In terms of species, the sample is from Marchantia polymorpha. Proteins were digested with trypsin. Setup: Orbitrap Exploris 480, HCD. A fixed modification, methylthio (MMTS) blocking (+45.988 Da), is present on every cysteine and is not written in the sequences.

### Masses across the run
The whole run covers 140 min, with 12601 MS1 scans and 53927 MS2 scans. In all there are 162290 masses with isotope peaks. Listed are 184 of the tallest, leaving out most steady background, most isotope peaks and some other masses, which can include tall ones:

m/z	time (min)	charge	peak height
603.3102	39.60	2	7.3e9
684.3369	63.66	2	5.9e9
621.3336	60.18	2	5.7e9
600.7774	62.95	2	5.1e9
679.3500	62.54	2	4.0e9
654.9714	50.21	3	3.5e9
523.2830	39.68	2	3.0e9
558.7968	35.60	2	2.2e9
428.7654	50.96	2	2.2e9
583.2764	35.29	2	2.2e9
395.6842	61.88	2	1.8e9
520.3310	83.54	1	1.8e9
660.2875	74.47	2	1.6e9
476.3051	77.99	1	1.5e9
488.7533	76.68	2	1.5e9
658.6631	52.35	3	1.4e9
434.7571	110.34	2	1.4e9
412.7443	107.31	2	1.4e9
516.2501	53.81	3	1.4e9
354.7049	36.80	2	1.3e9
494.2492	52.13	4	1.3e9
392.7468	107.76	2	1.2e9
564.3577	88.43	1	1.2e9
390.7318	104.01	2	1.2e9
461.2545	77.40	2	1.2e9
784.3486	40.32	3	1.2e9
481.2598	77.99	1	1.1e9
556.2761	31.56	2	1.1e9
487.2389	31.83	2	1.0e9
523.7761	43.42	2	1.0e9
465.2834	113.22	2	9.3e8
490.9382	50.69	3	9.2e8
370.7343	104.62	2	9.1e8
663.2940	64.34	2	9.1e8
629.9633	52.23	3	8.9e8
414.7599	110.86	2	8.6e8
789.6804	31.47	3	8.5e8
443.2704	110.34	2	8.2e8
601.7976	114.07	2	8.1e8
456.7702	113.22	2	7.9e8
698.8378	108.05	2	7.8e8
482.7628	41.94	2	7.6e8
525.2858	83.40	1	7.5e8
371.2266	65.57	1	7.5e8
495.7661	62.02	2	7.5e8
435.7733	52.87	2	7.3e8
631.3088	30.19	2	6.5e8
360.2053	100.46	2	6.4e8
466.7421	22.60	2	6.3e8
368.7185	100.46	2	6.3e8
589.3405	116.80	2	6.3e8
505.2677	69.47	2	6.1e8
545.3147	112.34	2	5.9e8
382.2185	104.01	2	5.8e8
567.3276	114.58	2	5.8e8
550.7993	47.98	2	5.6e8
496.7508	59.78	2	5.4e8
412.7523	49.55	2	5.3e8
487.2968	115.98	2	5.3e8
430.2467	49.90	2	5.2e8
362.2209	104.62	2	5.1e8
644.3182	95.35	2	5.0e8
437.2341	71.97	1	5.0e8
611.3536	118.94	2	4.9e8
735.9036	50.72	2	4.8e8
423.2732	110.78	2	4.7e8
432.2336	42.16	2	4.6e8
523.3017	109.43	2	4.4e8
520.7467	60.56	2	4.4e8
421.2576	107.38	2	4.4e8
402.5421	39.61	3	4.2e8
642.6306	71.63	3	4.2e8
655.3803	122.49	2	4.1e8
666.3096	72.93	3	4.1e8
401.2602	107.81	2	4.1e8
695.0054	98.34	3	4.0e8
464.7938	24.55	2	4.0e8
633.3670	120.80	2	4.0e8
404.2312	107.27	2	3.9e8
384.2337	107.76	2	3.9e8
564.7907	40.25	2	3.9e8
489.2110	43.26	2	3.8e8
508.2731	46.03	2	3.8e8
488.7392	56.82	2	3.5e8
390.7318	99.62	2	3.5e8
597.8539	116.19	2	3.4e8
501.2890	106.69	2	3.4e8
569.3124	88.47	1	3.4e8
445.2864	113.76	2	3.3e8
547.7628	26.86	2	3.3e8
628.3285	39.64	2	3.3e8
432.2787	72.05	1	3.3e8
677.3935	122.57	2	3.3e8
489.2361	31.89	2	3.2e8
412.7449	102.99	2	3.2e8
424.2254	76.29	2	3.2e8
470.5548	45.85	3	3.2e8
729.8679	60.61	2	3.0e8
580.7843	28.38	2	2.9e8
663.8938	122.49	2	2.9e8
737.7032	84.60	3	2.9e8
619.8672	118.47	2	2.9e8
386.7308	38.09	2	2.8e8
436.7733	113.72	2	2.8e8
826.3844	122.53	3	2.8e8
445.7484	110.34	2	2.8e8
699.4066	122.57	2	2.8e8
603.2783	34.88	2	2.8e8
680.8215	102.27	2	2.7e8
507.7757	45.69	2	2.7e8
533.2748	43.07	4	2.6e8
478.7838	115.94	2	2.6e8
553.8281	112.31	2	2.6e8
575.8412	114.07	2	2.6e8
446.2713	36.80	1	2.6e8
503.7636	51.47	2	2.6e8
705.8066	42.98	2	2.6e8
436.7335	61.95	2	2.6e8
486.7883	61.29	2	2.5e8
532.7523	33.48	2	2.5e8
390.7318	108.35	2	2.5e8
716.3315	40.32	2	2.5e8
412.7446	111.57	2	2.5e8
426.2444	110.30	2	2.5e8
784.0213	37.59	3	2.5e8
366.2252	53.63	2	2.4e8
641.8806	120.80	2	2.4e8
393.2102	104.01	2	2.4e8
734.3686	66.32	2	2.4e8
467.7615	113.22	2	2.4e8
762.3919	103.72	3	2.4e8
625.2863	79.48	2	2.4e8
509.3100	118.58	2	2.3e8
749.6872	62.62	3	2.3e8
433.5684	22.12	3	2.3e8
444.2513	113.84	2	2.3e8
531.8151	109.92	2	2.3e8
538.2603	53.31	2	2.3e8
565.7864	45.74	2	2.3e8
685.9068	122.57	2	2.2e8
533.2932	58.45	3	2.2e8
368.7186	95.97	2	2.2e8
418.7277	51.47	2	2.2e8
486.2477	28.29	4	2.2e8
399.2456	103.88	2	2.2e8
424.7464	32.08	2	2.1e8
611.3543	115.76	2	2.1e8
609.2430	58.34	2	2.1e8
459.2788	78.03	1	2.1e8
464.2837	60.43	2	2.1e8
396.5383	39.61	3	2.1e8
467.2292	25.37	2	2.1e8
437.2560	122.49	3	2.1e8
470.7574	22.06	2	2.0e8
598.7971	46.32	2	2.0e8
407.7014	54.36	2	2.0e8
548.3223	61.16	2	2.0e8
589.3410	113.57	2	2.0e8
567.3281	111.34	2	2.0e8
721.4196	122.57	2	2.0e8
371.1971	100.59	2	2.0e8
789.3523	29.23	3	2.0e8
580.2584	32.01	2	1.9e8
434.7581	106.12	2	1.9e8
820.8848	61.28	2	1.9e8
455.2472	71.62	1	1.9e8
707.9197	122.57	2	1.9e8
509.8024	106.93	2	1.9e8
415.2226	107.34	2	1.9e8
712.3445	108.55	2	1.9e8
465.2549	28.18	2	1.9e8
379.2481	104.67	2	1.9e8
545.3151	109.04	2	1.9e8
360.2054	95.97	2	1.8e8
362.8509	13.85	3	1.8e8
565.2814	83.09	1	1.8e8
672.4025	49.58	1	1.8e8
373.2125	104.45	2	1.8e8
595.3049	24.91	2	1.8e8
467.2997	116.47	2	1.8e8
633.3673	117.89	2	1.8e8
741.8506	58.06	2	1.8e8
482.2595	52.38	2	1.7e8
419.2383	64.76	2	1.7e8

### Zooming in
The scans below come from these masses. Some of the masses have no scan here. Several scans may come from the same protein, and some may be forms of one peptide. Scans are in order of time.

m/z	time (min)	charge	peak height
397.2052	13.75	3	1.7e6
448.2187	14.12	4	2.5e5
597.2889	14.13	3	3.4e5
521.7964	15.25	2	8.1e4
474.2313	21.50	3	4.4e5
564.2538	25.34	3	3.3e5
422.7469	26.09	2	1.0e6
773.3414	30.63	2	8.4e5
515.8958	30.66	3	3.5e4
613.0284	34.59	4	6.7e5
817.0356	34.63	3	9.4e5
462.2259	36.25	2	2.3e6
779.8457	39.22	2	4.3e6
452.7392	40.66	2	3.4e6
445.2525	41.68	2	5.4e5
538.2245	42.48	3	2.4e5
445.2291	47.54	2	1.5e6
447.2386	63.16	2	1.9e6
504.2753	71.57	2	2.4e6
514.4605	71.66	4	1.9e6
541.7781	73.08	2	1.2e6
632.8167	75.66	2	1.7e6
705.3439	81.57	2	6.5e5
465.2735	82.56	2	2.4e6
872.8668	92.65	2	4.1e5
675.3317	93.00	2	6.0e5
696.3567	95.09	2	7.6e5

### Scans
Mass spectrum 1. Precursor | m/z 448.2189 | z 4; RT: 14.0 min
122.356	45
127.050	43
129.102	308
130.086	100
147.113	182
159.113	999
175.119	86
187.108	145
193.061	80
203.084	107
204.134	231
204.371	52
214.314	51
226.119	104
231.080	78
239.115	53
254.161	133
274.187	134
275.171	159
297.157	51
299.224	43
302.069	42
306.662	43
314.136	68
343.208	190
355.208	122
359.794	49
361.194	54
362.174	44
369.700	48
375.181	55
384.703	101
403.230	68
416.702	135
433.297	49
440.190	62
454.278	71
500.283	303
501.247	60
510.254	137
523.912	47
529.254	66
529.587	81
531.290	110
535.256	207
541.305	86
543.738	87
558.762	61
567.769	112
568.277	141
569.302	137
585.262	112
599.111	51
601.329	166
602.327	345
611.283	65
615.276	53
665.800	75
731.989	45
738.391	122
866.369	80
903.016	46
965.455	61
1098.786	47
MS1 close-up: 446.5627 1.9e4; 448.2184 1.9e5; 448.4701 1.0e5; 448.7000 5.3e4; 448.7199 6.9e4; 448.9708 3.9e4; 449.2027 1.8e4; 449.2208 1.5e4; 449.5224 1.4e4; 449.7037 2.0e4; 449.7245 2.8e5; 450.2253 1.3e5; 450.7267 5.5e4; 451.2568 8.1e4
Matches:
#1 SVRPESN[Deamidated]GSHHTPQAGK (confidence 0.99)
Ion assignments: a(2) (159.11), y(1)-H2O (129.10), y(5) (500.28), y(2) (204.13), y(15)³⁺ (535.26), b(3) (343.21), y(1) (147.11), y(6) (601.33), y(3) (275.17), b(2) (187.11), y(16)³⁺ (568.28), y(10)²⁺ (510.25), b(5) (569.30), int RP (254.16), y(7) (738.39), y(11)²⁺ (567.77), int PQ (226.12), y(1)-NH3 (130.09), a(5) (541.31), y(4) (403.23), int PES (314.14), y(12)²⁺ (611.28), y(11)-H2O²⁺ (558.76), y(10)-H2O²⁺ (501.25), int HT (239.12), int PQA (297.16), y(7)²⁺ (369.70)

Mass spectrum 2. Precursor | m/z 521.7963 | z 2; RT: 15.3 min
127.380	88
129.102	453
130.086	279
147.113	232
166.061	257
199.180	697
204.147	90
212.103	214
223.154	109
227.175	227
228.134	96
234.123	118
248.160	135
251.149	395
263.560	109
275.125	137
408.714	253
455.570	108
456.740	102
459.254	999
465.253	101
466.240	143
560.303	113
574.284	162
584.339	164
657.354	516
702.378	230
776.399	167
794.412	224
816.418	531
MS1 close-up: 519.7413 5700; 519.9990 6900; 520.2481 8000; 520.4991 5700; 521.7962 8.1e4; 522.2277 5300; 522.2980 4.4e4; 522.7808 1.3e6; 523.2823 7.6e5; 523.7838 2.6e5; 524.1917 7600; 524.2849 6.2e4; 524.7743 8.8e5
Matches:
#1 ILNKDPNTK (confidence 0.99)
Ion assignments: y(4) (459.25), a(2) (199.18), y(7) (816.42), y(1)-H2O (129.10), y(1)-NH3 (130.09), y(7)²⁺ (408.71), y(1) (147.11), y(6) (702.38), b(2) (227.18), int PN (212.10), b(5) (584.34), y(5) (574.28), y(2) (248.16), y(8)-NH3²⁺ (456.74), y(8)²⁺ (465.25), int LN (228.13)

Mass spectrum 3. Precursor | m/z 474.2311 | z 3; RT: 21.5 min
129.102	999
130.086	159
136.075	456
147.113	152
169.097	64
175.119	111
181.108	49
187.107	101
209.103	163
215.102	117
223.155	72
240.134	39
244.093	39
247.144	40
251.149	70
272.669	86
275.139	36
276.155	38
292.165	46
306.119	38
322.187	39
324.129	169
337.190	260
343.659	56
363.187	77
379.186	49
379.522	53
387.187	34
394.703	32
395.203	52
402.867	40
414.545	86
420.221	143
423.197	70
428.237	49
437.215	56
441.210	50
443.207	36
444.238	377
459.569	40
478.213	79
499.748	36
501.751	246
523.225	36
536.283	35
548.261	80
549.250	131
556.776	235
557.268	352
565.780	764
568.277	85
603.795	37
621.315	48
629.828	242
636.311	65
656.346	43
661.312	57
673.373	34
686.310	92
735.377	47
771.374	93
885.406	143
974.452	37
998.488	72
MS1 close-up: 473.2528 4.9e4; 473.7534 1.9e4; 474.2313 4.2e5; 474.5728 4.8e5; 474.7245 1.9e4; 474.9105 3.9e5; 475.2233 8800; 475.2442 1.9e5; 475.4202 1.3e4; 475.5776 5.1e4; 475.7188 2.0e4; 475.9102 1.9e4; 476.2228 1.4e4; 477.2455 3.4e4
Matches:
#1 VDAHIAQHADSEK (confidence 0.99)
Ion assignments: y(1)-H2O (129.10), int DAH (324.13), y(1)-NH3 (130.09), y(1) (147.11), y(8) (885.41), y(5) (549.25), b(2) (215.10), a(2) (187.11), y(6) (686.31), y(10)²⁺ (568.28), y(4) (478.21), y(3) (363.19), y(9) (998.49), b(4) (423.20), y(12)²⁺ (661.31), int DAHI (437.22), y(6)²⁺ (343.66), y(10)³⁺ 13C (379.52), a(4) (395.20), y(12)³⁺ (441.21), y(10)³⁺ (379.19), b(7) (735.38), y(11)³⁺ (402.87), int AHI (322.19), y(2) (276.16), y(11)²⁺ (603.80), y(9)²⁺ (499.75), y(8)²⁺ (443.21), b(5) (536.28)

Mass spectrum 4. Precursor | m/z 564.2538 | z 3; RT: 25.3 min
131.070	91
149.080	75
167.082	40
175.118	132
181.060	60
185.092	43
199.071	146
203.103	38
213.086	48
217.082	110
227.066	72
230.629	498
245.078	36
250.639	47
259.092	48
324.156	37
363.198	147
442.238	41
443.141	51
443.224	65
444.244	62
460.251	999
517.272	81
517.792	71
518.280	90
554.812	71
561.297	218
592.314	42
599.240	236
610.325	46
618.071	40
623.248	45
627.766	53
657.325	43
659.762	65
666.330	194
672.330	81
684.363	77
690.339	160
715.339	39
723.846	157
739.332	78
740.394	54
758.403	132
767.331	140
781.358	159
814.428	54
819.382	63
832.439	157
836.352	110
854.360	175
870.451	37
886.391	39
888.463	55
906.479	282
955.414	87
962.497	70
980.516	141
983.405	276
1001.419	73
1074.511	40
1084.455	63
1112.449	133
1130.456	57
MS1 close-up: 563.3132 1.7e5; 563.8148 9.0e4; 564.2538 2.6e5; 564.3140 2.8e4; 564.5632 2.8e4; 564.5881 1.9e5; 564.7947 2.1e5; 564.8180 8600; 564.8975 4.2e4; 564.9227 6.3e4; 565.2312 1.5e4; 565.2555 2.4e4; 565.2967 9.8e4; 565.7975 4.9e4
Matches:
#1 EDDTRPASEETPSTR (confidence 0.99)
Ion assignments: y(4) (460.25), y(4)²⁺ (230.63), b(9)-H2O (983.41), b(5)-H2O (599.24), y(5) (561.30), y(12)²⁺ (666.33), b(8)-H2O (854.36), y(6) (690.34), y(14)²⁺ (781.36), y(13)²⁺ (723.85), y(3) (363.20), b(7)-H2O (767.33), b(10)-H2O (1112.45), y(1) (175.12), a(2) (217.08), y(6)-H2O (672.33), b(9) (1001.42), b(2)-H2O (227.07), y(4)-NH3 (443.22), y(7) (819.38), b(10) (1130.46), b(4)-H2O (443.14), int EE (259.09), y(12)-H2O²⁺ (657.33), int PS (185.09), y(4)-H2O (442.24), int PS-H2O (167.08), y(10) (1074.51), b(2) (245.08)

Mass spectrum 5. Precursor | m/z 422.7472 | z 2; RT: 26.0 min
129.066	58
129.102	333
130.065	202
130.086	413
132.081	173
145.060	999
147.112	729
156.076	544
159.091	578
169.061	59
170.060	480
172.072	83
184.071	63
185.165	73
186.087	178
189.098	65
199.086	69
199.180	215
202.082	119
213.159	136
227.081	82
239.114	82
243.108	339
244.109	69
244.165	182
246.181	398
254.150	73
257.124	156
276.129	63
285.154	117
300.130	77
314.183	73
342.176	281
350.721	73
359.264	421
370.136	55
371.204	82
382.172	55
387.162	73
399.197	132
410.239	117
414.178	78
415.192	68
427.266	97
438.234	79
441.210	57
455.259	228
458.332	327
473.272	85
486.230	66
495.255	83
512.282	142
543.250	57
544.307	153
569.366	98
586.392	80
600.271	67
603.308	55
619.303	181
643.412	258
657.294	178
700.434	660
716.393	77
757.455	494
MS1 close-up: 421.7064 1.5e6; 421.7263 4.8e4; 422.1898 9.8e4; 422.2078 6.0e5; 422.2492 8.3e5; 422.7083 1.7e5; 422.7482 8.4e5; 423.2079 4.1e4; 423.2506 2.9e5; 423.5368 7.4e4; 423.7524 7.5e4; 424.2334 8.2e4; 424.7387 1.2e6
Matches:
#1 SGGGQVLVK (confidence 0.99)
Ion assignments: b(2) (145.06), y(1) (147.11), y(7) (700.43), y(8) (757.46), y(3) (359.26), y(1)-NH3 (130.09), y(2) (246.18), int GGQ (243.11), y(1)-H2O (129.10), y(4) (458.33), int GGQV (342.18), y(6) (643.41), int GQ (186.09), int VL (213.16), b(3) (202.08), int GQV (285.15), y(5)-NH3 (569.37), int GGG (172.07), y(5) (586.39), int GGGQ (300.13), int VL-CO (185.17), y(7)²⁺ (350.72), b(5) (387.16), b(6) (486.23), b(3)-H2O (184.07), b(5)-NH3 (370.14)

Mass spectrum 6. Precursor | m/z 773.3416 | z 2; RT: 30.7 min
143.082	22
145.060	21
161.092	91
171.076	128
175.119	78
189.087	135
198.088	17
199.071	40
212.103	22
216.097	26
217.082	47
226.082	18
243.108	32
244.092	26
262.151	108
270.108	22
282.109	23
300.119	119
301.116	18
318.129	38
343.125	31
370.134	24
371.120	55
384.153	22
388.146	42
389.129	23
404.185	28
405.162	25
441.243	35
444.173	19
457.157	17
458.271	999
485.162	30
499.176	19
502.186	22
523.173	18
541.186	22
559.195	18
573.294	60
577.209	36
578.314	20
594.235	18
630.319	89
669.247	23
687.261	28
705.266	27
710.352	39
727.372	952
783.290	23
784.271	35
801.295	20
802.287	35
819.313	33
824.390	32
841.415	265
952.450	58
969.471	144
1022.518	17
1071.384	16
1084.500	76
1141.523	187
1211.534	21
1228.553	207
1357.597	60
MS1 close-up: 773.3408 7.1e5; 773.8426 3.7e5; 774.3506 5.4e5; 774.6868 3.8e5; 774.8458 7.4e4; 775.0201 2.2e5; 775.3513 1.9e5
Matches:
#1 TSESGDQNPGDPVSR (confidence 0.99)
Ion assignments: y(4) (458.27), y(7) (727.37), y(8) (841.42), y(12) (1228.55), y(11) (1141.52), y(9) (969.47), b(2) (189.09), b(2)-H2O (171.08), b(3)-H2O (300.12), y(2) (262.15), a(2) (161.09), y(6) (630.32), y(1) (175.12), y(10) (1084.50), y(13) (1357.60), y(5) (573.29), y(9)-NH3 (952.45), int SE (217.08), int SGDQ (388.15), int SE-H2O (199.07), y(7)-NH3 (710.35), b(3) (318.13), b(6) (577.21), y(4)-NH3 (441.24), b(8)-NH3 (802.29), b(8) (819.31), y(8)-NH3 (824.39), int QN (243.11), b(7)-H2O (687.26), b(7) (705.27), int DQ (244.09), int DQ-CO (216.10), b(4) (405.16), int ESGD (389.13), int PGD (270.11), int NP (212.10), int NPGD (384.15), y(12)-NH3 (1211.53), int SG (145.06), b(8)-H2O (801.30), b(5)-H2O (444.17), b(6)-H2O (559.20), int GDQ (301.12), b(11)-NH3 (1071.38)

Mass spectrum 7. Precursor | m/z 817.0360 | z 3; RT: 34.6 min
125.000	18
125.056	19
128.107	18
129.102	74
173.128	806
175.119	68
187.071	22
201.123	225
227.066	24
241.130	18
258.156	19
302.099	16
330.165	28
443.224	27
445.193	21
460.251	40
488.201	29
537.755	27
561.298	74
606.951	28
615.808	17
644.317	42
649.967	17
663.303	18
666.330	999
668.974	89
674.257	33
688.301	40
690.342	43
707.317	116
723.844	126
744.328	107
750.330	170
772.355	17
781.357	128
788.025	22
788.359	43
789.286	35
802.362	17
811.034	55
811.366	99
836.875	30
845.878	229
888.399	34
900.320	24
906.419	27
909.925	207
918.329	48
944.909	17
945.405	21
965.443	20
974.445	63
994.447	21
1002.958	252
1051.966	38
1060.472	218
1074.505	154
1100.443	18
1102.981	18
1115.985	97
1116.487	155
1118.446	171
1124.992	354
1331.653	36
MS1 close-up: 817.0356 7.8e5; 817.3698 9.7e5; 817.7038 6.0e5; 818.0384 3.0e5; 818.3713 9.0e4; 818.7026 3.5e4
Compared with scan 4, the neutral mass is about 758.35 Da heavier. Recurring here: scan 4's y(1), y(4), y(5), y(6), y(10), y(12)²⁺, y(13)²⁺ and y(14)²⁺.
Matches:
#1 SIEDGEKEDDTRPASEETPSTR (confidence 0.99)
Ion assignments: y(12)²⁺ (666.33), a(2) (173.13), y(20)²⁺ (1124.99), y(18)²⁺ (1002.96), y(15)²⁺ (845.88), b(2) (201.12), y(19)²⁺ (1060.47), y(16)²⁺ (909.93), b(10) (1118.45), y(20)³⁺ (750.33), y(20)-NH3²⁺ (1116.49), y(10) (1074.51), y(14)²⁺ (781.36), y(13)²⁺ (723.84), y(19)³⁺ (707.32), prec-NH3³⁺ (811.37), y(20)-H2O²⁺ (1115.99), y(5) (561.30), y(1) (175.12), y(17)²⁺ (974.45), prec-H2O³⁺ (811.03), y(21)³⁺ 13C (788.36), y(6) (690.34), y(4) (460.25), b(12)²⁺ (688.30), y(19)-NH3²⁺ (1051.97), y(12) (1331.65), b(8) (888.40), y(15)-H2O²⁺ (836.88), int KEDD (488.20), b(3) (330.17), y(4)-NH3 (443.22), y(8) (906.42), y(10)²⁺ (537.76), y(21)³⁺ (788.03), int GE (187.07), b(17)²⁺ 13C (945.41), b(4) (445.19), y(18)-NH3²⁺ (994.45), y(17)-H2O²⁺ (965.44), y(2)-H2O (258.16), b(10)-H2O (1100.44), y(7)-NH3 (802.36), y(11)²⁺ (615.81), b(17)²⁺ (944.91), int EDG (302.10)

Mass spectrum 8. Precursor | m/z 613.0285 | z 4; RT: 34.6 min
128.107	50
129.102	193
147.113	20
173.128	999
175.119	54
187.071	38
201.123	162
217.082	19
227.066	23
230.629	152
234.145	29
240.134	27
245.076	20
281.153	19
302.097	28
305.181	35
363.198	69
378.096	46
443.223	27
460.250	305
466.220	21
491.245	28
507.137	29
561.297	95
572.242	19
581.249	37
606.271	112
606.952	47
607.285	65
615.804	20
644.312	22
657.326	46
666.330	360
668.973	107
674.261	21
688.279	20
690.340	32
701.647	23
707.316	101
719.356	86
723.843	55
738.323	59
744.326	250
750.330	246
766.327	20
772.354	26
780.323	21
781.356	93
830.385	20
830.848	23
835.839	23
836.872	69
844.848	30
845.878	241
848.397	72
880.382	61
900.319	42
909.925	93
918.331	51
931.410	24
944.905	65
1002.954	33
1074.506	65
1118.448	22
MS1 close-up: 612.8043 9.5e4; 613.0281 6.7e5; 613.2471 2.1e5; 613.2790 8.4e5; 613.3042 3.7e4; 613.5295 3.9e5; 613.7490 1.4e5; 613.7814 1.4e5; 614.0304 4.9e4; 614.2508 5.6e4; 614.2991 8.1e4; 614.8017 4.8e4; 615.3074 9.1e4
The same neutral mass as scan 7, at another charge and at about the same time. Recurring here: that scan's y(12)²⁺, y(13)²⁺, y(14)²⁺, y(15)²⁺, y(16)²⁺, y(18)²⁺, y(19)³⁺ and y(20)³⁺.
Matches:
#1 SIEDGEKEDDTRPASEETPSTR (confidence 0.99)
Ion assignments: a(2) (173.13), y(12)²⁺ (666.33), y(4) (460.25), y(20)³⁺ (750.33), y(15)²⁺ (845.88), b(2) (201.12), y(4)²⁺ (230.63), y(18)³⁺ (668.97), y(19)³⁺ (707.32), y(5) (561.30), y(14)²⁺ (781.36), y(16)²⁺ (909.93), y(3) (363.20), y(15)-H2O²⁺ (836.87), y(10) (1074.51), y(16)³⁺ 13C (607.29), b(17)²⁺ (944.91), b(16)²⁺ (880.38), y(13)²⁺ (723.84), y(1) (175.12), y(16)³⁺ (606.95), y(12)-H2O²⁺ (657.33), int GE (187.07), y(18)²⁺ (1002.95), y(6) (690.34), int EDG (302.10), y(4)-NH3 (443.22), int ED-H2O (227.07), b(10) (1118.45), int ED (245.08), y(11)²⁺ (615.80), int DT (217.08), y(5)²⁺ (281.15)

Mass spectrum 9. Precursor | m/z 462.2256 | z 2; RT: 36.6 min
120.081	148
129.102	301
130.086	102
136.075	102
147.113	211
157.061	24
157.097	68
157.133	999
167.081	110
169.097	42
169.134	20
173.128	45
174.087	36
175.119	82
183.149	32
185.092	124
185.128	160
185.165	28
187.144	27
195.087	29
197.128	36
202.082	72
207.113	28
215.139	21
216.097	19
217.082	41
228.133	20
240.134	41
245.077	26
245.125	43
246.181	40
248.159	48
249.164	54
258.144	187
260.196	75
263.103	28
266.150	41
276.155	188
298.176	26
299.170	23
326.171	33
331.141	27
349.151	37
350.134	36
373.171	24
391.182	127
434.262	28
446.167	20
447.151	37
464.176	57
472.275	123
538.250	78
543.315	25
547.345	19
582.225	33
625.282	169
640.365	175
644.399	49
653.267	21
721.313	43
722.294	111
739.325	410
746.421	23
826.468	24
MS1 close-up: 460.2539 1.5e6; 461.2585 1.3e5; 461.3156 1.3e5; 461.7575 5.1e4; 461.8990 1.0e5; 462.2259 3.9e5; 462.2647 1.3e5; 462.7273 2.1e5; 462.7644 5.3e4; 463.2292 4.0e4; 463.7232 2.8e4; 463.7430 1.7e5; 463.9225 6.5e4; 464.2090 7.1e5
Matches:
#1 AINSFDEK (confidence 0.99)
Ion assignments: a(2) (157.13), y(6) (739.33), y(1)-H2O (129.10), y(1) (147.11), y(2) (276.16), y(2)-H2O (258.14), y(5) (625.28), b(2) (185.13), immonium F (120.08), y(3) (391.18), y(6)-NH3 (722.29), y(1)-NH3 (130.09), y(4) (538.25), int NS (202.08), int NSFD (464.18), y(6)-H2O (721.31), int DE-CO (217.08), int NSF (349.15), int SFD (350.13), int NS-CO (174.09), int FD (263.10), int NSF-H2O (331.14), int DE (245.08), y(3)-H2O (373.17), b(3) (299.17), int IN (228.13)

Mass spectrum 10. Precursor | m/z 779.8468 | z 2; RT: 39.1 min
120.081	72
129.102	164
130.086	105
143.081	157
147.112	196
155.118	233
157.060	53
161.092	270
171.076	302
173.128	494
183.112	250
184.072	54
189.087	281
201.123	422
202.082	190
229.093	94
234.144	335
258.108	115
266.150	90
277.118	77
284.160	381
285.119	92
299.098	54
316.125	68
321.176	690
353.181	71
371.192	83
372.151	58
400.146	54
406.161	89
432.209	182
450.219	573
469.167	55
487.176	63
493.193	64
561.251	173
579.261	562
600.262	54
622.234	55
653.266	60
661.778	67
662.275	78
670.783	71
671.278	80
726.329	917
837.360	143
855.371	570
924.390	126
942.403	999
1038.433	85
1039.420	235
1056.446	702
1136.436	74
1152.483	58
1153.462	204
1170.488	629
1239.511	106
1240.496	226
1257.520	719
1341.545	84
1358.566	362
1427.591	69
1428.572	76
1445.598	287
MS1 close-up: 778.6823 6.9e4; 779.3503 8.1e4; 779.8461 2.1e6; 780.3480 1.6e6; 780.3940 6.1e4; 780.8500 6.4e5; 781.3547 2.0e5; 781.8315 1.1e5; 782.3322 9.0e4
Matches:
#1 LSTSNNSEFEESSK (confidence 0.99)
Ion assignments: y(8) (942.40), y(6) (726.33), y(11) (1257.52), y(9) (1056.45), y(3) (321.18), y(10) (1170.49), y(4) (450.22), y(7) (855.37), y(5) (579.26), a(2) (173.13), b(2) (201.12), b(3)-H2O (284.16), y(12) (1358.57), y(2) (234.14), int ST-H2O (171.08), y(13) (1445.60), int ST (189.09), int ST-CO (161.09), b(2)-H2O (183.11), y(9)-NH3 (1039.42), y(11)-NH3 (1240.50), y(10)-NH3 (1153.46), y(1) (147.11), int SN (202.08), y(4)-H2O (432.21), y(5)-H2O (561.25), y(1)-H2O (129.10), y(7)-H2O (837.36), y(8)-H2O (924.39), y(11)-H2O (1239.51), y(1)-NH3 (130.09), int NN (229.09), int EFE (406.16), y(9)-H2O (1038.43), y(12)-NH3 (1341.55), b(4)-H2O (371.19), y(12)-NH3²⁺ (671.28), int EF (277.12), y(13)-NH3 (1428.57), immonium F (120.08), y(12)-H2O²⁺ (670.78), y(13)-H2O (1427.59), int SNN (316.13), int SEFE (493.19), y(10)-H2O (1152.48), b(6)-NH3 (600.26), int SN-H2O (184.07)

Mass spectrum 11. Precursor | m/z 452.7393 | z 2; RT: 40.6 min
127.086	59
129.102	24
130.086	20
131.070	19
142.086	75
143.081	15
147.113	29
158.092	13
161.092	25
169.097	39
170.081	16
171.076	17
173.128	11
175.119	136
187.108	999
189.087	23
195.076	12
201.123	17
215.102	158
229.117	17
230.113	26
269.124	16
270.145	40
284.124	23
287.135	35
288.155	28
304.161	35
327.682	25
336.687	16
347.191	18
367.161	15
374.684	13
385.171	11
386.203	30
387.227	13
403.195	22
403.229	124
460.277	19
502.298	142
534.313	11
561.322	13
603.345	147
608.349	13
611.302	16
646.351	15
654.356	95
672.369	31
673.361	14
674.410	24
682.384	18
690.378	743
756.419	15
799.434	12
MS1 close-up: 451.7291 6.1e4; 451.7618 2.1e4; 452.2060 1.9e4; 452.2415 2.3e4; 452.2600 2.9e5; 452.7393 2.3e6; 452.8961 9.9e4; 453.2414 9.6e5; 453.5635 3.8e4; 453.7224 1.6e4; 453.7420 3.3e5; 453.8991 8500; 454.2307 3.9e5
Matches:
#1 DVSTVVER (confidence 0.99)
Ion assignments: a(2) (187.11), y(6) (690.38), b(2) (215.10), y(5) (603.35), y(4) (502.30), y(1) (175.12), y(3) (403.23), int VST-H2O (270.15), y(2)-NH3 (287.14), y(2) (304.16), y(6)-H2O (672.37), y(3)-NH3 (386.20), int VST (288.16), int ST-CO (161.09), b(3)-H2O (284.12), int ST (189.09), int TV (201.12), int ST-H2O (171.08), int VE (229.12), y(6)-H2O²⁺ (336.69), y(1)-NH3 (158.09), int TV-CO (173.13), b(4)-H2O (385.17)

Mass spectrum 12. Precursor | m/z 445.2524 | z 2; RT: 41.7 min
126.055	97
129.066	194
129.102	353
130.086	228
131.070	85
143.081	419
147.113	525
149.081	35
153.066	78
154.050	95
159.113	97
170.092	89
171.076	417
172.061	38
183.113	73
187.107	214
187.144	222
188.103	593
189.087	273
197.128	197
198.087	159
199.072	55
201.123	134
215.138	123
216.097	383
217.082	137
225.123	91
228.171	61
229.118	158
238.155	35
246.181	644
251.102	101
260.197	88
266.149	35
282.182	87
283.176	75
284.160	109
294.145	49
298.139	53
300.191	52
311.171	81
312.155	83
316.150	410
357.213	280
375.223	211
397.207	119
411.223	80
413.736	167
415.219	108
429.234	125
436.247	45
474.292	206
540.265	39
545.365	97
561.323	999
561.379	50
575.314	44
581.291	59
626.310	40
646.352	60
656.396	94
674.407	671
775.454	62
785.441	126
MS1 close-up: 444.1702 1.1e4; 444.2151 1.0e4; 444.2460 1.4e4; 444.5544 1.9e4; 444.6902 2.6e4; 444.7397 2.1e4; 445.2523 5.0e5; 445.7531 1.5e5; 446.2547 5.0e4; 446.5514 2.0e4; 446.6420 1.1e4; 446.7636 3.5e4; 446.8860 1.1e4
Matches:
#1 NTLSVEVK (confidence 0.99)
Ion assignments: y(5) (561.32), y(6) (674.41), y(2) (246.18), a(2) (188.10), y(1) (147.11), int SVE (316.15), b(2) (216.10), y(1)-H2O (129.10), y(3)-H2O (357.21), y(1)-NH3 (130.09), int TL-CO (187.14), int SV (187.11), y(3) (375.22), y(4) (474.29), int TL-H2O (197.13), b(2)-H2O (198.09), int VE (229.12), int LS (201.12), int LSVE (429.23), int TL (215.14), int SVEV (415.22), int SV-CO (159.11), y(6)-H2O (656.40), int LSV-H2O (282.18), b(3)-NH3 (312.16), b(3)-H2O (311.17), int LS-H2O (183.11), y(7) (775.45), y(2)-H2O (228.17), b(2)-NH3 (199.07), int SVE-H2O (298.14), int LSV (300.19), prec-H2O²⁺ (436.25), b(6)-H2O (626.31)

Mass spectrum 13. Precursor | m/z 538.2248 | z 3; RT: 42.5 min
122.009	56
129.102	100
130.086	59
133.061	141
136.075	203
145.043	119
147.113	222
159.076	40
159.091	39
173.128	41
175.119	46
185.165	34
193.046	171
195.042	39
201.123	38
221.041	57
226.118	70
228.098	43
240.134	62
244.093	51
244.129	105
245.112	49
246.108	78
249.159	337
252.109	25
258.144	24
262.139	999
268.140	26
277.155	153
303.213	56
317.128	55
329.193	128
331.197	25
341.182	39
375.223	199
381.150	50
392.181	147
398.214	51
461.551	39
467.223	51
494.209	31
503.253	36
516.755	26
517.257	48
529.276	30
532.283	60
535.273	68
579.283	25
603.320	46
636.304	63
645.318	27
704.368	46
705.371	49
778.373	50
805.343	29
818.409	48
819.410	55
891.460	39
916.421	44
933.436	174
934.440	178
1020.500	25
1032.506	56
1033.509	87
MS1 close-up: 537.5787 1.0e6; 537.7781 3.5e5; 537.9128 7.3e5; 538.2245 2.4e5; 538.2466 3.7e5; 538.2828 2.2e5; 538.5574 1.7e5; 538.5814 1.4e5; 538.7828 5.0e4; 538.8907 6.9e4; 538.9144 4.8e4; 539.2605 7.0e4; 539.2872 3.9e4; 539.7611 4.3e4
Matches:
#1 DQGGHEIGWHS[Phospho]PGR (confidence 0.90)
Ion assignments: y(3) (329.19), y(5)-H3PO4 (535.27), y(12)-H3PO4²⁺ (636.30), y(5)²⁺ (317.13), y(4)-H3PO4 (398.21), b(2) (244.09), y(7)-H3PO4 (778.37), y(1) (175.12), y(8)-H3PO4 (891.46), immonium W (159.09), y(5)-H3PO4²⁺ (268.14), y(10)-H3PO4²⁺ (579.28), y(9)-H3PO4 (1020.50)

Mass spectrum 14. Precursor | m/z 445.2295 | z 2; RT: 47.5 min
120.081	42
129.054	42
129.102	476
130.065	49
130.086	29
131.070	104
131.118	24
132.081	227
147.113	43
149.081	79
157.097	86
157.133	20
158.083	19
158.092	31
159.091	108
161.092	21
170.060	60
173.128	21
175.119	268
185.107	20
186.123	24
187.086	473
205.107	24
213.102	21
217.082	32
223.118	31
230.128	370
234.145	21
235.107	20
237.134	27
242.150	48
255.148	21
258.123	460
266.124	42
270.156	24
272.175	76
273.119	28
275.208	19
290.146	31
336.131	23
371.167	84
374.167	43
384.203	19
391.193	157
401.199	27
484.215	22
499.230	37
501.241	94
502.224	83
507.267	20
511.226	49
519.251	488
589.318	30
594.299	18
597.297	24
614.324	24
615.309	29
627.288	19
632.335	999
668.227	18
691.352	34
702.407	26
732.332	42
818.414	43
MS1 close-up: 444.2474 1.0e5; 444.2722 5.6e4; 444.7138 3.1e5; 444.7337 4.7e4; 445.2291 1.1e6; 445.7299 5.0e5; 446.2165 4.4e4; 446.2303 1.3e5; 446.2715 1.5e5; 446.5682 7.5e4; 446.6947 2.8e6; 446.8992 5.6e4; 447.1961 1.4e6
Matches:
#1 AWIQTDR (confidence 0.99)
Ion assignments: y(5) (632.34), y(4) (519.25), b(2) (258.12), a(2) (230.13), y(1) (175.12), y(3) (391.19), immonium W (159.09), y(4)-H2O (501.24), y(4)-NH3 (502.22), int IQ (242.15), y(3)-NH3 (374.17), y(6) (818.41), int TD (217.08), y(1)-NH3 (158.09), y(2) (290.15), y(5)-NH3 (615.31), y(2)-NH3 (273.12), y(6)-NH3²⁺ (401.20), y(5)-H2O (614.32)

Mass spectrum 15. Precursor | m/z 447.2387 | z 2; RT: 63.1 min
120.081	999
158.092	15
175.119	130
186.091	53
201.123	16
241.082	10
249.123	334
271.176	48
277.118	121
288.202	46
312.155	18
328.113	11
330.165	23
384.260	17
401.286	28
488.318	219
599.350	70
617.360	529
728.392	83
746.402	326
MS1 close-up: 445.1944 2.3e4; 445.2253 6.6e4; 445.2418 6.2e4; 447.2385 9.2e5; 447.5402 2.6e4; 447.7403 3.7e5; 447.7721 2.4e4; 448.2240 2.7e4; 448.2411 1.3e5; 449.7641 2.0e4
Matches:
#1 FEESLLR (confidence 0.99)
Ion assignments: immonium F (120.08), y(5) (617.36), a(2) (249.12), y(6) (746.40), y(4) (488.32), y(1) (175.12), b(2) (277.12), y(6)-H2O (728.39), y(5)-H2O (599.35), y(2)-NH3 (271.18), y(2) (288.20), y(3) (401.29), int ESL (330.17), int ESL-H2O (312.16), y(3)-NH3 (384.26), int SL (201.12), y(1)-NH3 (158.09)

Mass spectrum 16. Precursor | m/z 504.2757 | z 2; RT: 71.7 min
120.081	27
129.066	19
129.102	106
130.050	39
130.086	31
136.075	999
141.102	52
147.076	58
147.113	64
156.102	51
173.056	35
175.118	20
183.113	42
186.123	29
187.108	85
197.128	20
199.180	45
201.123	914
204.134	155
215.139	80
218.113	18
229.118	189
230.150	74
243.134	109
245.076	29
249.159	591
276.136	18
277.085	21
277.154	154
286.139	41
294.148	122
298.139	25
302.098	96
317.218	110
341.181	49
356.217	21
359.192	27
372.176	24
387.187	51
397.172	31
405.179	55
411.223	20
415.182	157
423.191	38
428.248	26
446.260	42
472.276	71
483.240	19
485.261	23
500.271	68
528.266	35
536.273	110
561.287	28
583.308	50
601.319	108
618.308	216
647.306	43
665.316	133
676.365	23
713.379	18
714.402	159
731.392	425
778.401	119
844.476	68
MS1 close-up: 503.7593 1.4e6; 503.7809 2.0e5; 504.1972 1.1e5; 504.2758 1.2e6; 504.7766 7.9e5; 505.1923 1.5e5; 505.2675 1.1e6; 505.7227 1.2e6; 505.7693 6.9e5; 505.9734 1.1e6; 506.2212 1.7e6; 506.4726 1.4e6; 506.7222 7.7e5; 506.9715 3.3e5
Matches:
#1 YLLGDEIGK (confidence 0.90)
Ion assignments: immonium Y (136.08), a(2) (249.16), y(7) (731.39), y(6) (618.31), int LGDE (415.18), y(2) (204.13), b(2) (277.15), y(3) (317.22), int EI (243.13), y(1)-H2O (129.10), int GDE (302.10), y(2)-NH3 (187.11), int EI-CO (215.14), y(8) (844.48), y(1) (147.11), y(4) (446.26), int LGD (286.14), int GD (173.06), y(1)-NH3 (130.09), int DE (245.08), y(2)-H2O (186.12), y(5) (561.29), y(4)-H2O (428.25), y(7)-H2O (713.38)

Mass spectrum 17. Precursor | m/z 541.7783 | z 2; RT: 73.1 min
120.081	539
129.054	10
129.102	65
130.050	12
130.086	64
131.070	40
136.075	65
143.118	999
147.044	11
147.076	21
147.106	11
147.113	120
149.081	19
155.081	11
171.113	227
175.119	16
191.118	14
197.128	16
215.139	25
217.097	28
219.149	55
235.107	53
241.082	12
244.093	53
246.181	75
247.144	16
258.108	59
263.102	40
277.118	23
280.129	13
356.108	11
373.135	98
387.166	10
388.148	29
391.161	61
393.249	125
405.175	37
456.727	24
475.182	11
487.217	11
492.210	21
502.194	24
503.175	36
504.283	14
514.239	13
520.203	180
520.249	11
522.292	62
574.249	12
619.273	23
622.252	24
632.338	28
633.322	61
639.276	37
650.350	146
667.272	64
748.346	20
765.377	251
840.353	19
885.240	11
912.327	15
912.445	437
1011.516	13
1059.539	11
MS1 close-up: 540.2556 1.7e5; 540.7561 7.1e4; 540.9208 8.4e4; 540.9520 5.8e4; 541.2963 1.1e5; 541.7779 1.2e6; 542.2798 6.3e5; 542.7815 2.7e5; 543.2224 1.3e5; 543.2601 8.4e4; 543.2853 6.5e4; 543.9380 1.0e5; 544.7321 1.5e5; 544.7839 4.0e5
Matches:
#1 AVFDQEFVK (confidence 0.99)
Ion assignments: a(2) (143.12), immonium F (120.08), y(7) (912.45), y(6) (765.38), b(2) (171.11), int FDQE (520.20), y(5) (650.35), y(3) (393.25), y(1) (147.11), int DQE (373.14), y(2) (246.18), y(1)-H2O (129.10), y(1)-NH3 (130.09), y(4) (522.29), int FDQ (391.16), y(5)-NH3 (633.32), int QE (258.11), int VF-CO (219.15), int FD-CO (235.11), int DQ (244.09), int FD (263.10), int QEF (405.18), y(5)-H2O (632.34), y(7)²⁺ (456.73), int EF (277.12), y(6)-NH3 (748.35), int VF (247.14), y(4)-H2O (504.28), y(8) (1011.52), int QEF-H2O (387.17)

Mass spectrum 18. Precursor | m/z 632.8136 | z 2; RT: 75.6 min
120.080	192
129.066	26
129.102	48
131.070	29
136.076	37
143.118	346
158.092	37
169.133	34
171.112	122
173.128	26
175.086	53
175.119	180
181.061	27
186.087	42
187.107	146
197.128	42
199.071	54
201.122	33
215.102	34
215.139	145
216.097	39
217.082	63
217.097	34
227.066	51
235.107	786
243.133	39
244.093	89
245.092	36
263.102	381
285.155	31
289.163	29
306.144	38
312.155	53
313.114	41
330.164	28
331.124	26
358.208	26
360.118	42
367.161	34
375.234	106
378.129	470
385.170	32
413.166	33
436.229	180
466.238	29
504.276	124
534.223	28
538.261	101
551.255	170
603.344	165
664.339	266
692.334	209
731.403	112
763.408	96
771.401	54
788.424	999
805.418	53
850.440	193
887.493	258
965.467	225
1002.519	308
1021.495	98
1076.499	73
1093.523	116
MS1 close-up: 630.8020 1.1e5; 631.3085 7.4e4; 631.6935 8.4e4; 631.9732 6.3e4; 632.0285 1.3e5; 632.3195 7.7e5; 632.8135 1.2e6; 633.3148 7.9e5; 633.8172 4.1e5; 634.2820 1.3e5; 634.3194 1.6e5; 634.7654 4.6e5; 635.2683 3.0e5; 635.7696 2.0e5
Matches:
#1 DFDVGQVETVR (confidence 0.99)
Ion assignments: y(7) (788.42), a(2) (235.11), b(3) (378.13), b(2) (263.10), y(9) (1002.52), y(8) (887.49), immonium F (120.08), y(1) (175.12), y(5) (603.34), int DV-CO (187.11), y(4) (504.28), y(6) (731.40), y(3) (375.23), y(7)-NH3 (771.40), int VET-H2O (312.16), b(3)-H2O (360.12), int GQ (186.09), y(1)-NH3 (158.09), b(2)-H2O (245.09), int DV (215.10), int TV (201.12), int VGQ (285.16), int VET (330.16), b(5) (534.22), y(3)-NH3 (358.21), int TV-CO (173.13)

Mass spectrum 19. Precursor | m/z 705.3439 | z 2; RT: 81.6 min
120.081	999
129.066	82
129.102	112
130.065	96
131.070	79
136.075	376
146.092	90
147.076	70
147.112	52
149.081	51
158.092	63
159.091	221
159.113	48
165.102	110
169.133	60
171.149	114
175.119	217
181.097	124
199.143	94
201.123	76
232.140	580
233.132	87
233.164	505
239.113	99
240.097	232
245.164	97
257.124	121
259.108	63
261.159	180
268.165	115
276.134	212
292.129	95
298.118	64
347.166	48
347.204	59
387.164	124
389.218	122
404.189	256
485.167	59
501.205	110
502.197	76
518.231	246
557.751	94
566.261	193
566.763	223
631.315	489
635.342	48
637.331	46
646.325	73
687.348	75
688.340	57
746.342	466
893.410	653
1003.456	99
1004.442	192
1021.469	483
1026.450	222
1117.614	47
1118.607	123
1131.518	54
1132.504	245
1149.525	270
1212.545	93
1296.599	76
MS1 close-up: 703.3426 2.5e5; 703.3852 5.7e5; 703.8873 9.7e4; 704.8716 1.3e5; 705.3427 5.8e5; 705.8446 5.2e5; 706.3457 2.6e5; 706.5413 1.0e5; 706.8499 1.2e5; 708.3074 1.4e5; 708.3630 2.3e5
Matches:
#1 IFQQFDLNGDGR (confidence 0.99)
Ion assignments: immonium F (120.08), y(8) (893.41), y(2) (232.14), a(2) (233.16), y(6) (631.32), y(9) (1021.47), y(7) (746.34), y(10) (1149.53), y(4) (404.19), y(5) (518.23), y(10)-NH3 (1132.50), y(10)-H2O²⁺ 13C (566.76), y(1) (175.12), int FQ (276.13), y(10)-H2O²⁺ (566.26), y(9)-NH3 (1004.44), b(2) (261.16), y(4)-NH3 (387.16), b(3) (389.22), int QQ (257.12), y(5)-NH3 (501.21), y(9)-H2O (1003.46), y(11) (1296.60), y(1)-NH3 (158.09), y(10)-H2O (1131.52), y(3) (347.17)

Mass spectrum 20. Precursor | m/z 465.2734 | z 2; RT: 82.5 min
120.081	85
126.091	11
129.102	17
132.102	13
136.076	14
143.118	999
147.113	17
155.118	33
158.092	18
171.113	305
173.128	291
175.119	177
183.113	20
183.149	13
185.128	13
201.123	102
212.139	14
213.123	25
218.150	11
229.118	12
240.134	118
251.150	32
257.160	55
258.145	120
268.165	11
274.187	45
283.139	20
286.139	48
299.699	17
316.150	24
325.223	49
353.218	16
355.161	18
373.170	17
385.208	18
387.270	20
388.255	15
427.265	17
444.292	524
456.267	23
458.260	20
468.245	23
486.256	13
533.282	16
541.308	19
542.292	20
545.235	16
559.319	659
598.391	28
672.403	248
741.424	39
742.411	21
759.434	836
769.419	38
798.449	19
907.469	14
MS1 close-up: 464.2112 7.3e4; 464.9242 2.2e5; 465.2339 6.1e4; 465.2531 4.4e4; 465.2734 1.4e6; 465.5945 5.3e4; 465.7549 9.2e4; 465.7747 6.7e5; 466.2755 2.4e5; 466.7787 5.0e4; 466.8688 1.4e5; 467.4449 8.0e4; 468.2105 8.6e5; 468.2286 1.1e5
Matches:
#1 GLSLDGLVR (confidence 0.99)
Ion assignments: a(2) (143.12), y(7) (759.43), y(5) (559.32), y(4) (444.29), b(2) (171.11), int LS-CO (173.13), y(6) (672.40), y(1) (175.12), b(3) (258.15), b(3)-H2O (240.13), int LS (201.12), y(2)-NH3 (257.16), int LDG (286.14), y(2) (274.19), y(7)-H2O (741.42), int SLD (316.15), b(5)-H2O (468.25), prec-H2O²⁺ (456.27), y(7)-NH3 (742.41), y(3) (387.27), y(5)-NH3 (542.29), int LS-H2O (183.11), a(5) (458.26), y(5)-H2O (541.31), int DGLV (385.21), y(1)-NH3 (158.09), int SLDG (373.17), y(4)-NH3 (427.27), b(4)-H2O (353.22), b(5) (486.26), int LD (229.12)

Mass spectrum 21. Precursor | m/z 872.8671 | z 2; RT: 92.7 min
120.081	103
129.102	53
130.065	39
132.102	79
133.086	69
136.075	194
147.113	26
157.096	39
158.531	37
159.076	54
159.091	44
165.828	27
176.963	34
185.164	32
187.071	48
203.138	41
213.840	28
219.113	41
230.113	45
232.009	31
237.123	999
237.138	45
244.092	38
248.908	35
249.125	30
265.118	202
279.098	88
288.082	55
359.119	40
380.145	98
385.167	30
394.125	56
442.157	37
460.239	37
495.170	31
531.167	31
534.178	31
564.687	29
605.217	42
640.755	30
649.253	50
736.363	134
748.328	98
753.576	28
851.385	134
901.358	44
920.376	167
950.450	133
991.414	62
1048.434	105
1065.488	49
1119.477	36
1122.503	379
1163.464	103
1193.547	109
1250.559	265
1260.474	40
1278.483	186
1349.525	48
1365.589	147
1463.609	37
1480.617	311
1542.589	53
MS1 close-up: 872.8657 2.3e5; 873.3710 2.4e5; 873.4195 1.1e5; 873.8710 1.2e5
Matches:
#1 TYDDGAGDVDRDFDAL (confidence 0.99)
Ion assignments: a(2) (237.12), y(10) (1122.50), y(14) (1480.62), y(12) (1250.56), b(2) (265.12), immonium Y (136.08), y(13) (1365.59), y(7) (851.39), y(6) (736.36), y(8) (950.45), y(11) (1193.55), immonium F (120.08), b(3) (380.15), int YD (279.10), y(1) (132.10), int YDD (394.13), int DDG (288.08), int DA-CO (159.08), b(14) (1542.59), y(9) (1065.49), int DA (187.07), b(6)-H2O (605.22), y(2) (203.14), int DDGA (359.12), int DGA (244.09), y(14)-NH3 (1463.61), b(4) (495.17), b(5)-H2O (534.18), b(12)²⁺ (640.76)

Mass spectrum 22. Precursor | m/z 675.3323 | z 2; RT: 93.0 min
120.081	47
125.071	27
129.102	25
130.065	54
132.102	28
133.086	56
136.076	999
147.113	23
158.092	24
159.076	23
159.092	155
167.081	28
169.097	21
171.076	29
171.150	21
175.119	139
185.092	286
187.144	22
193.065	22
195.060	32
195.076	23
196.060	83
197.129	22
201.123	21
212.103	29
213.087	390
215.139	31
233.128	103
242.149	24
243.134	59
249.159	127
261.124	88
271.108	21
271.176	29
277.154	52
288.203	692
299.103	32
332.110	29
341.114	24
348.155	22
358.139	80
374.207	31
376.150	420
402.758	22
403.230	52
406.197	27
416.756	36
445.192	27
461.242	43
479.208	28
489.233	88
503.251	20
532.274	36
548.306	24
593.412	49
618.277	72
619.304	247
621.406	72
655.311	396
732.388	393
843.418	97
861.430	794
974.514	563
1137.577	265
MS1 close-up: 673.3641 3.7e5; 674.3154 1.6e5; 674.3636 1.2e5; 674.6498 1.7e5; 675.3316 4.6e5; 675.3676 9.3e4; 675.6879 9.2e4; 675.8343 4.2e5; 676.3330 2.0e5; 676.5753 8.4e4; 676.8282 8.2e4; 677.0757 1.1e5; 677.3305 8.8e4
Matches:
#1 DPYLELSEDIR (confidence 0.99)
Ion assignments: immonium Y (136.08), y(7) (861.43), y(2) (288.20), y(8) (974.51), b(3) (376.15), y(6) (732.39), b(2) (213.09), a(2) (185.09), y(9) (1137.58), y(5) (619.30), y(1) (175.12), int YL-CO (249.16), int PY-CO (233.13), y(7)-H2O (843.42), b(4) (489.23), int PY (261.12), b(3)-H2O (358.14), b(5) (618.28), int LE (243.13), int YL (277.15), y(3) (403.23), a(4) (461.24), y(4) (532.27), int PYL (374.21), int LE-CO (215.14), int SED (332.11), y(2)-NH3 (271.18), int YLE (406.20), int LSED (445.19), y(1)-NH3 (158.09), b(2)-H2O (195.08), a(3) (348.16), int LS (201.12), int PYLE (503.25)

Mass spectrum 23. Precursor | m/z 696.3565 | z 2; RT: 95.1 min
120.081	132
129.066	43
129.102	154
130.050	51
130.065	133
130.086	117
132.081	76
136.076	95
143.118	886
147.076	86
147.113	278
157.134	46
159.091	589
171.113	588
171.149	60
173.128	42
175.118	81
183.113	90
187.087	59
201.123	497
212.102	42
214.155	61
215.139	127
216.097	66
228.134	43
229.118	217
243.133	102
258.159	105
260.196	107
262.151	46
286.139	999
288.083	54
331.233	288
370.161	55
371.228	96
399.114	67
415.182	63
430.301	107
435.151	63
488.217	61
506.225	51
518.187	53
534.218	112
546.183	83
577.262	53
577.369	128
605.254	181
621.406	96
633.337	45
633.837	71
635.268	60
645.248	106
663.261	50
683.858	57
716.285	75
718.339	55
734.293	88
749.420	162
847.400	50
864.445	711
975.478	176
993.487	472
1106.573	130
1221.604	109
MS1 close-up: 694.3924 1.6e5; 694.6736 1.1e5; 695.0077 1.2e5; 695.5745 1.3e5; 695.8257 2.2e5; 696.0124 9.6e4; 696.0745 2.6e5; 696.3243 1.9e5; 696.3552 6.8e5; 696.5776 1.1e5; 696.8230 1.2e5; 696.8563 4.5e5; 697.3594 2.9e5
Matches:
#1 GLDLEN[Deamidated]GDFVAIK (confidence 0.99)
Ion assignments: b(3) (286.14), a(2) (143.12), y(8) (864.45), b(2) (171.11), int LD-CO (201.12), y(9) (993.49), y(3) (331.23), y(1) (147.11), int LD (229.12), y(9)-H2O (975.48), y(7) (749.42), y(1)-H2O (129.10), immonium F (120.08), y(10) (1106.57), y(5) (577.37), int LE-CO (215.14), y(1)-NH3 (130.09), y(11) (1221.60), y(4) (430.30), y(2) (260.20), int LE (243.13), int LEN[Deamidated]G (415.18), int N[Deamidated]GDF (435.15), int N[Deamidated]GD (288.08)

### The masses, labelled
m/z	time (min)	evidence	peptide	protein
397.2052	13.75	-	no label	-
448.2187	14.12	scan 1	SVRPESN[Deamidated]GSHHTPQAGK	non-specific serine/threonine protein kinase (A0AAF6B215)
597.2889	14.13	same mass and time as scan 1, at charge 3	SVRPESN[Deamidated]GSHHTPQAGK	non-specific serine/threonine protein kinase (A0AAF6B215)
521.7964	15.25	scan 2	ILNKDPNTK	Cullin-1 (A0A176W563)
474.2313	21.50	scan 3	VDAHIAQHADSEK	non-specific serine/threonine protein kinase (A0AAF6B215)
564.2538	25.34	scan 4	EDDTRPASEETPSTR	non-specific serine/threonine protein kinase (A0AAF6B215)
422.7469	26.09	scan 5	SGGGQVLVK	non-specific serine/threonine protein kinase (A0AAF6B215)
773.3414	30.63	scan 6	TSESGDQNPGDPVSR	EF-hand domain-containing protein (A0A176VWZ9)
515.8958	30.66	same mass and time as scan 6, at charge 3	TSESGDQNPGDPVSR	EF-hand domain-containing protein (A0A176VWZ9)
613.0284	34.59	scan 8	SIEDGEKEDDTRPASEETPSTR	non-specific serine/threonine protein kinase (A0AAF6B215)
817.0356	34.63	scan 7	SIEDGEKEDDTRPASEETPSTR	non-specific serine/threonine protein kinase (A0AAF6B215)
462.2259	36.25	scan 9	AINSFDEK	S1 motif domain-containing protein (A0A176VUZ3)
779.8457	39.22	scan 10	LSTSNNSEFEESSK	non-specific serine/threonine protein kinase (A0AAF6B215)
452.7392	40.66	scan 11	DVSTVVER	non-specific serine/threonine protein kinase (A0AAF6B215)
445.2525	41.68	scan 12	NTLSVEVK	S1 motif domain-containing protein (A0A176VUZ3)
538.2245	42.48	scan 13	DQGGHEIGWHS[Phospho]PGR	non-specific serine/threonine protein kinase (A0AAF6B215)
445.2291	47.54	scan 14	AWIQTDR	thioredoxin-dependent peroxiredoxin (A0AAF6AP48)
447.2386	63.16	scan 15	FEESLLR	Uncharacterized protein (A0A176VTM5)
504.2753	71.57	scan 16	YLLGDEIGK	non-specific serine/threonine protein kinase (A0AAF6B215)
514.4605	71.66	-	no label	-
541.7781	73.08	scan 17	AVFDQEFVK	thioredoxin-dependent peroxiredoxin (A0AAF6AP48)
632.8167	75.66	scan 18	DFDVGQVETVR	non-specific serine/threonine protein kinase (A0AAF6B215)
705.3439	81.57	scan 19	IFQQFDLNGDGR	EF-hand domain-containing protein (A0A176VWZ9)
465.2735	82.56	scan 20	GLSLDGLVR	EF-hand domain-containing protein (A0A176VWZ9)
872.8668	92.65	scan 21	TYDDGAGDVDRDFDAL	EF-hand domain-containing protein (A0A176VWZ9)
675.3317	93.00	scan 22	DPYLELSEDIR	Uncharacterized protein (A0A176VTM5)
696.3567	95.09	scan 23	GLDLEN[Deamidated]GDFVAIK	non-specific serine/threonine protein kinase (A0AAF6B215)

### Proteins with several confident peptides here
- Scans 1, 3, 4, 5, 7, 8, 10, 11, 13, 16, 18 and 23: 11 peptides of non-specific serine/threonine protein kinase (Mp_3g17970, A0AAF6B215). These scans cover residues 20-28, 37-49, 298-327, 396-409, 493-509, 943-956, 965-975, 1067-1079 and 1479-1487 of its 1503 residues.
- Scans 6, 19, 20 and 21: 4 peptides of EF-hand domain-containing protein (AXG93_4620s1440, A0A176VWZ9). These scans cover residues 2-16, 25-36 and 80-104 of its 857 residues.
- Scans 9 and 12: 2 peptides of S1 motif domain-containing protein (AXG93_4080s1040, A0A176VUZ3). These scans cover residues 455-462 and 629-636 of its 982 residues.
- Scans 14 and 17: 2 peptides of thioredoxin-dependent peroxiredoxin (Mp_1g11790, A0AAF6AP48). These scans cover residues 95-103 and 162-168 of its 303 residues.
- Scans 15 and 22: 2 peptides of Uncharacterized protein (AXG93_2752s1650, A0A176VTM5). These scans cover residues 774-784 and 1016-1022 of its 1070 residues.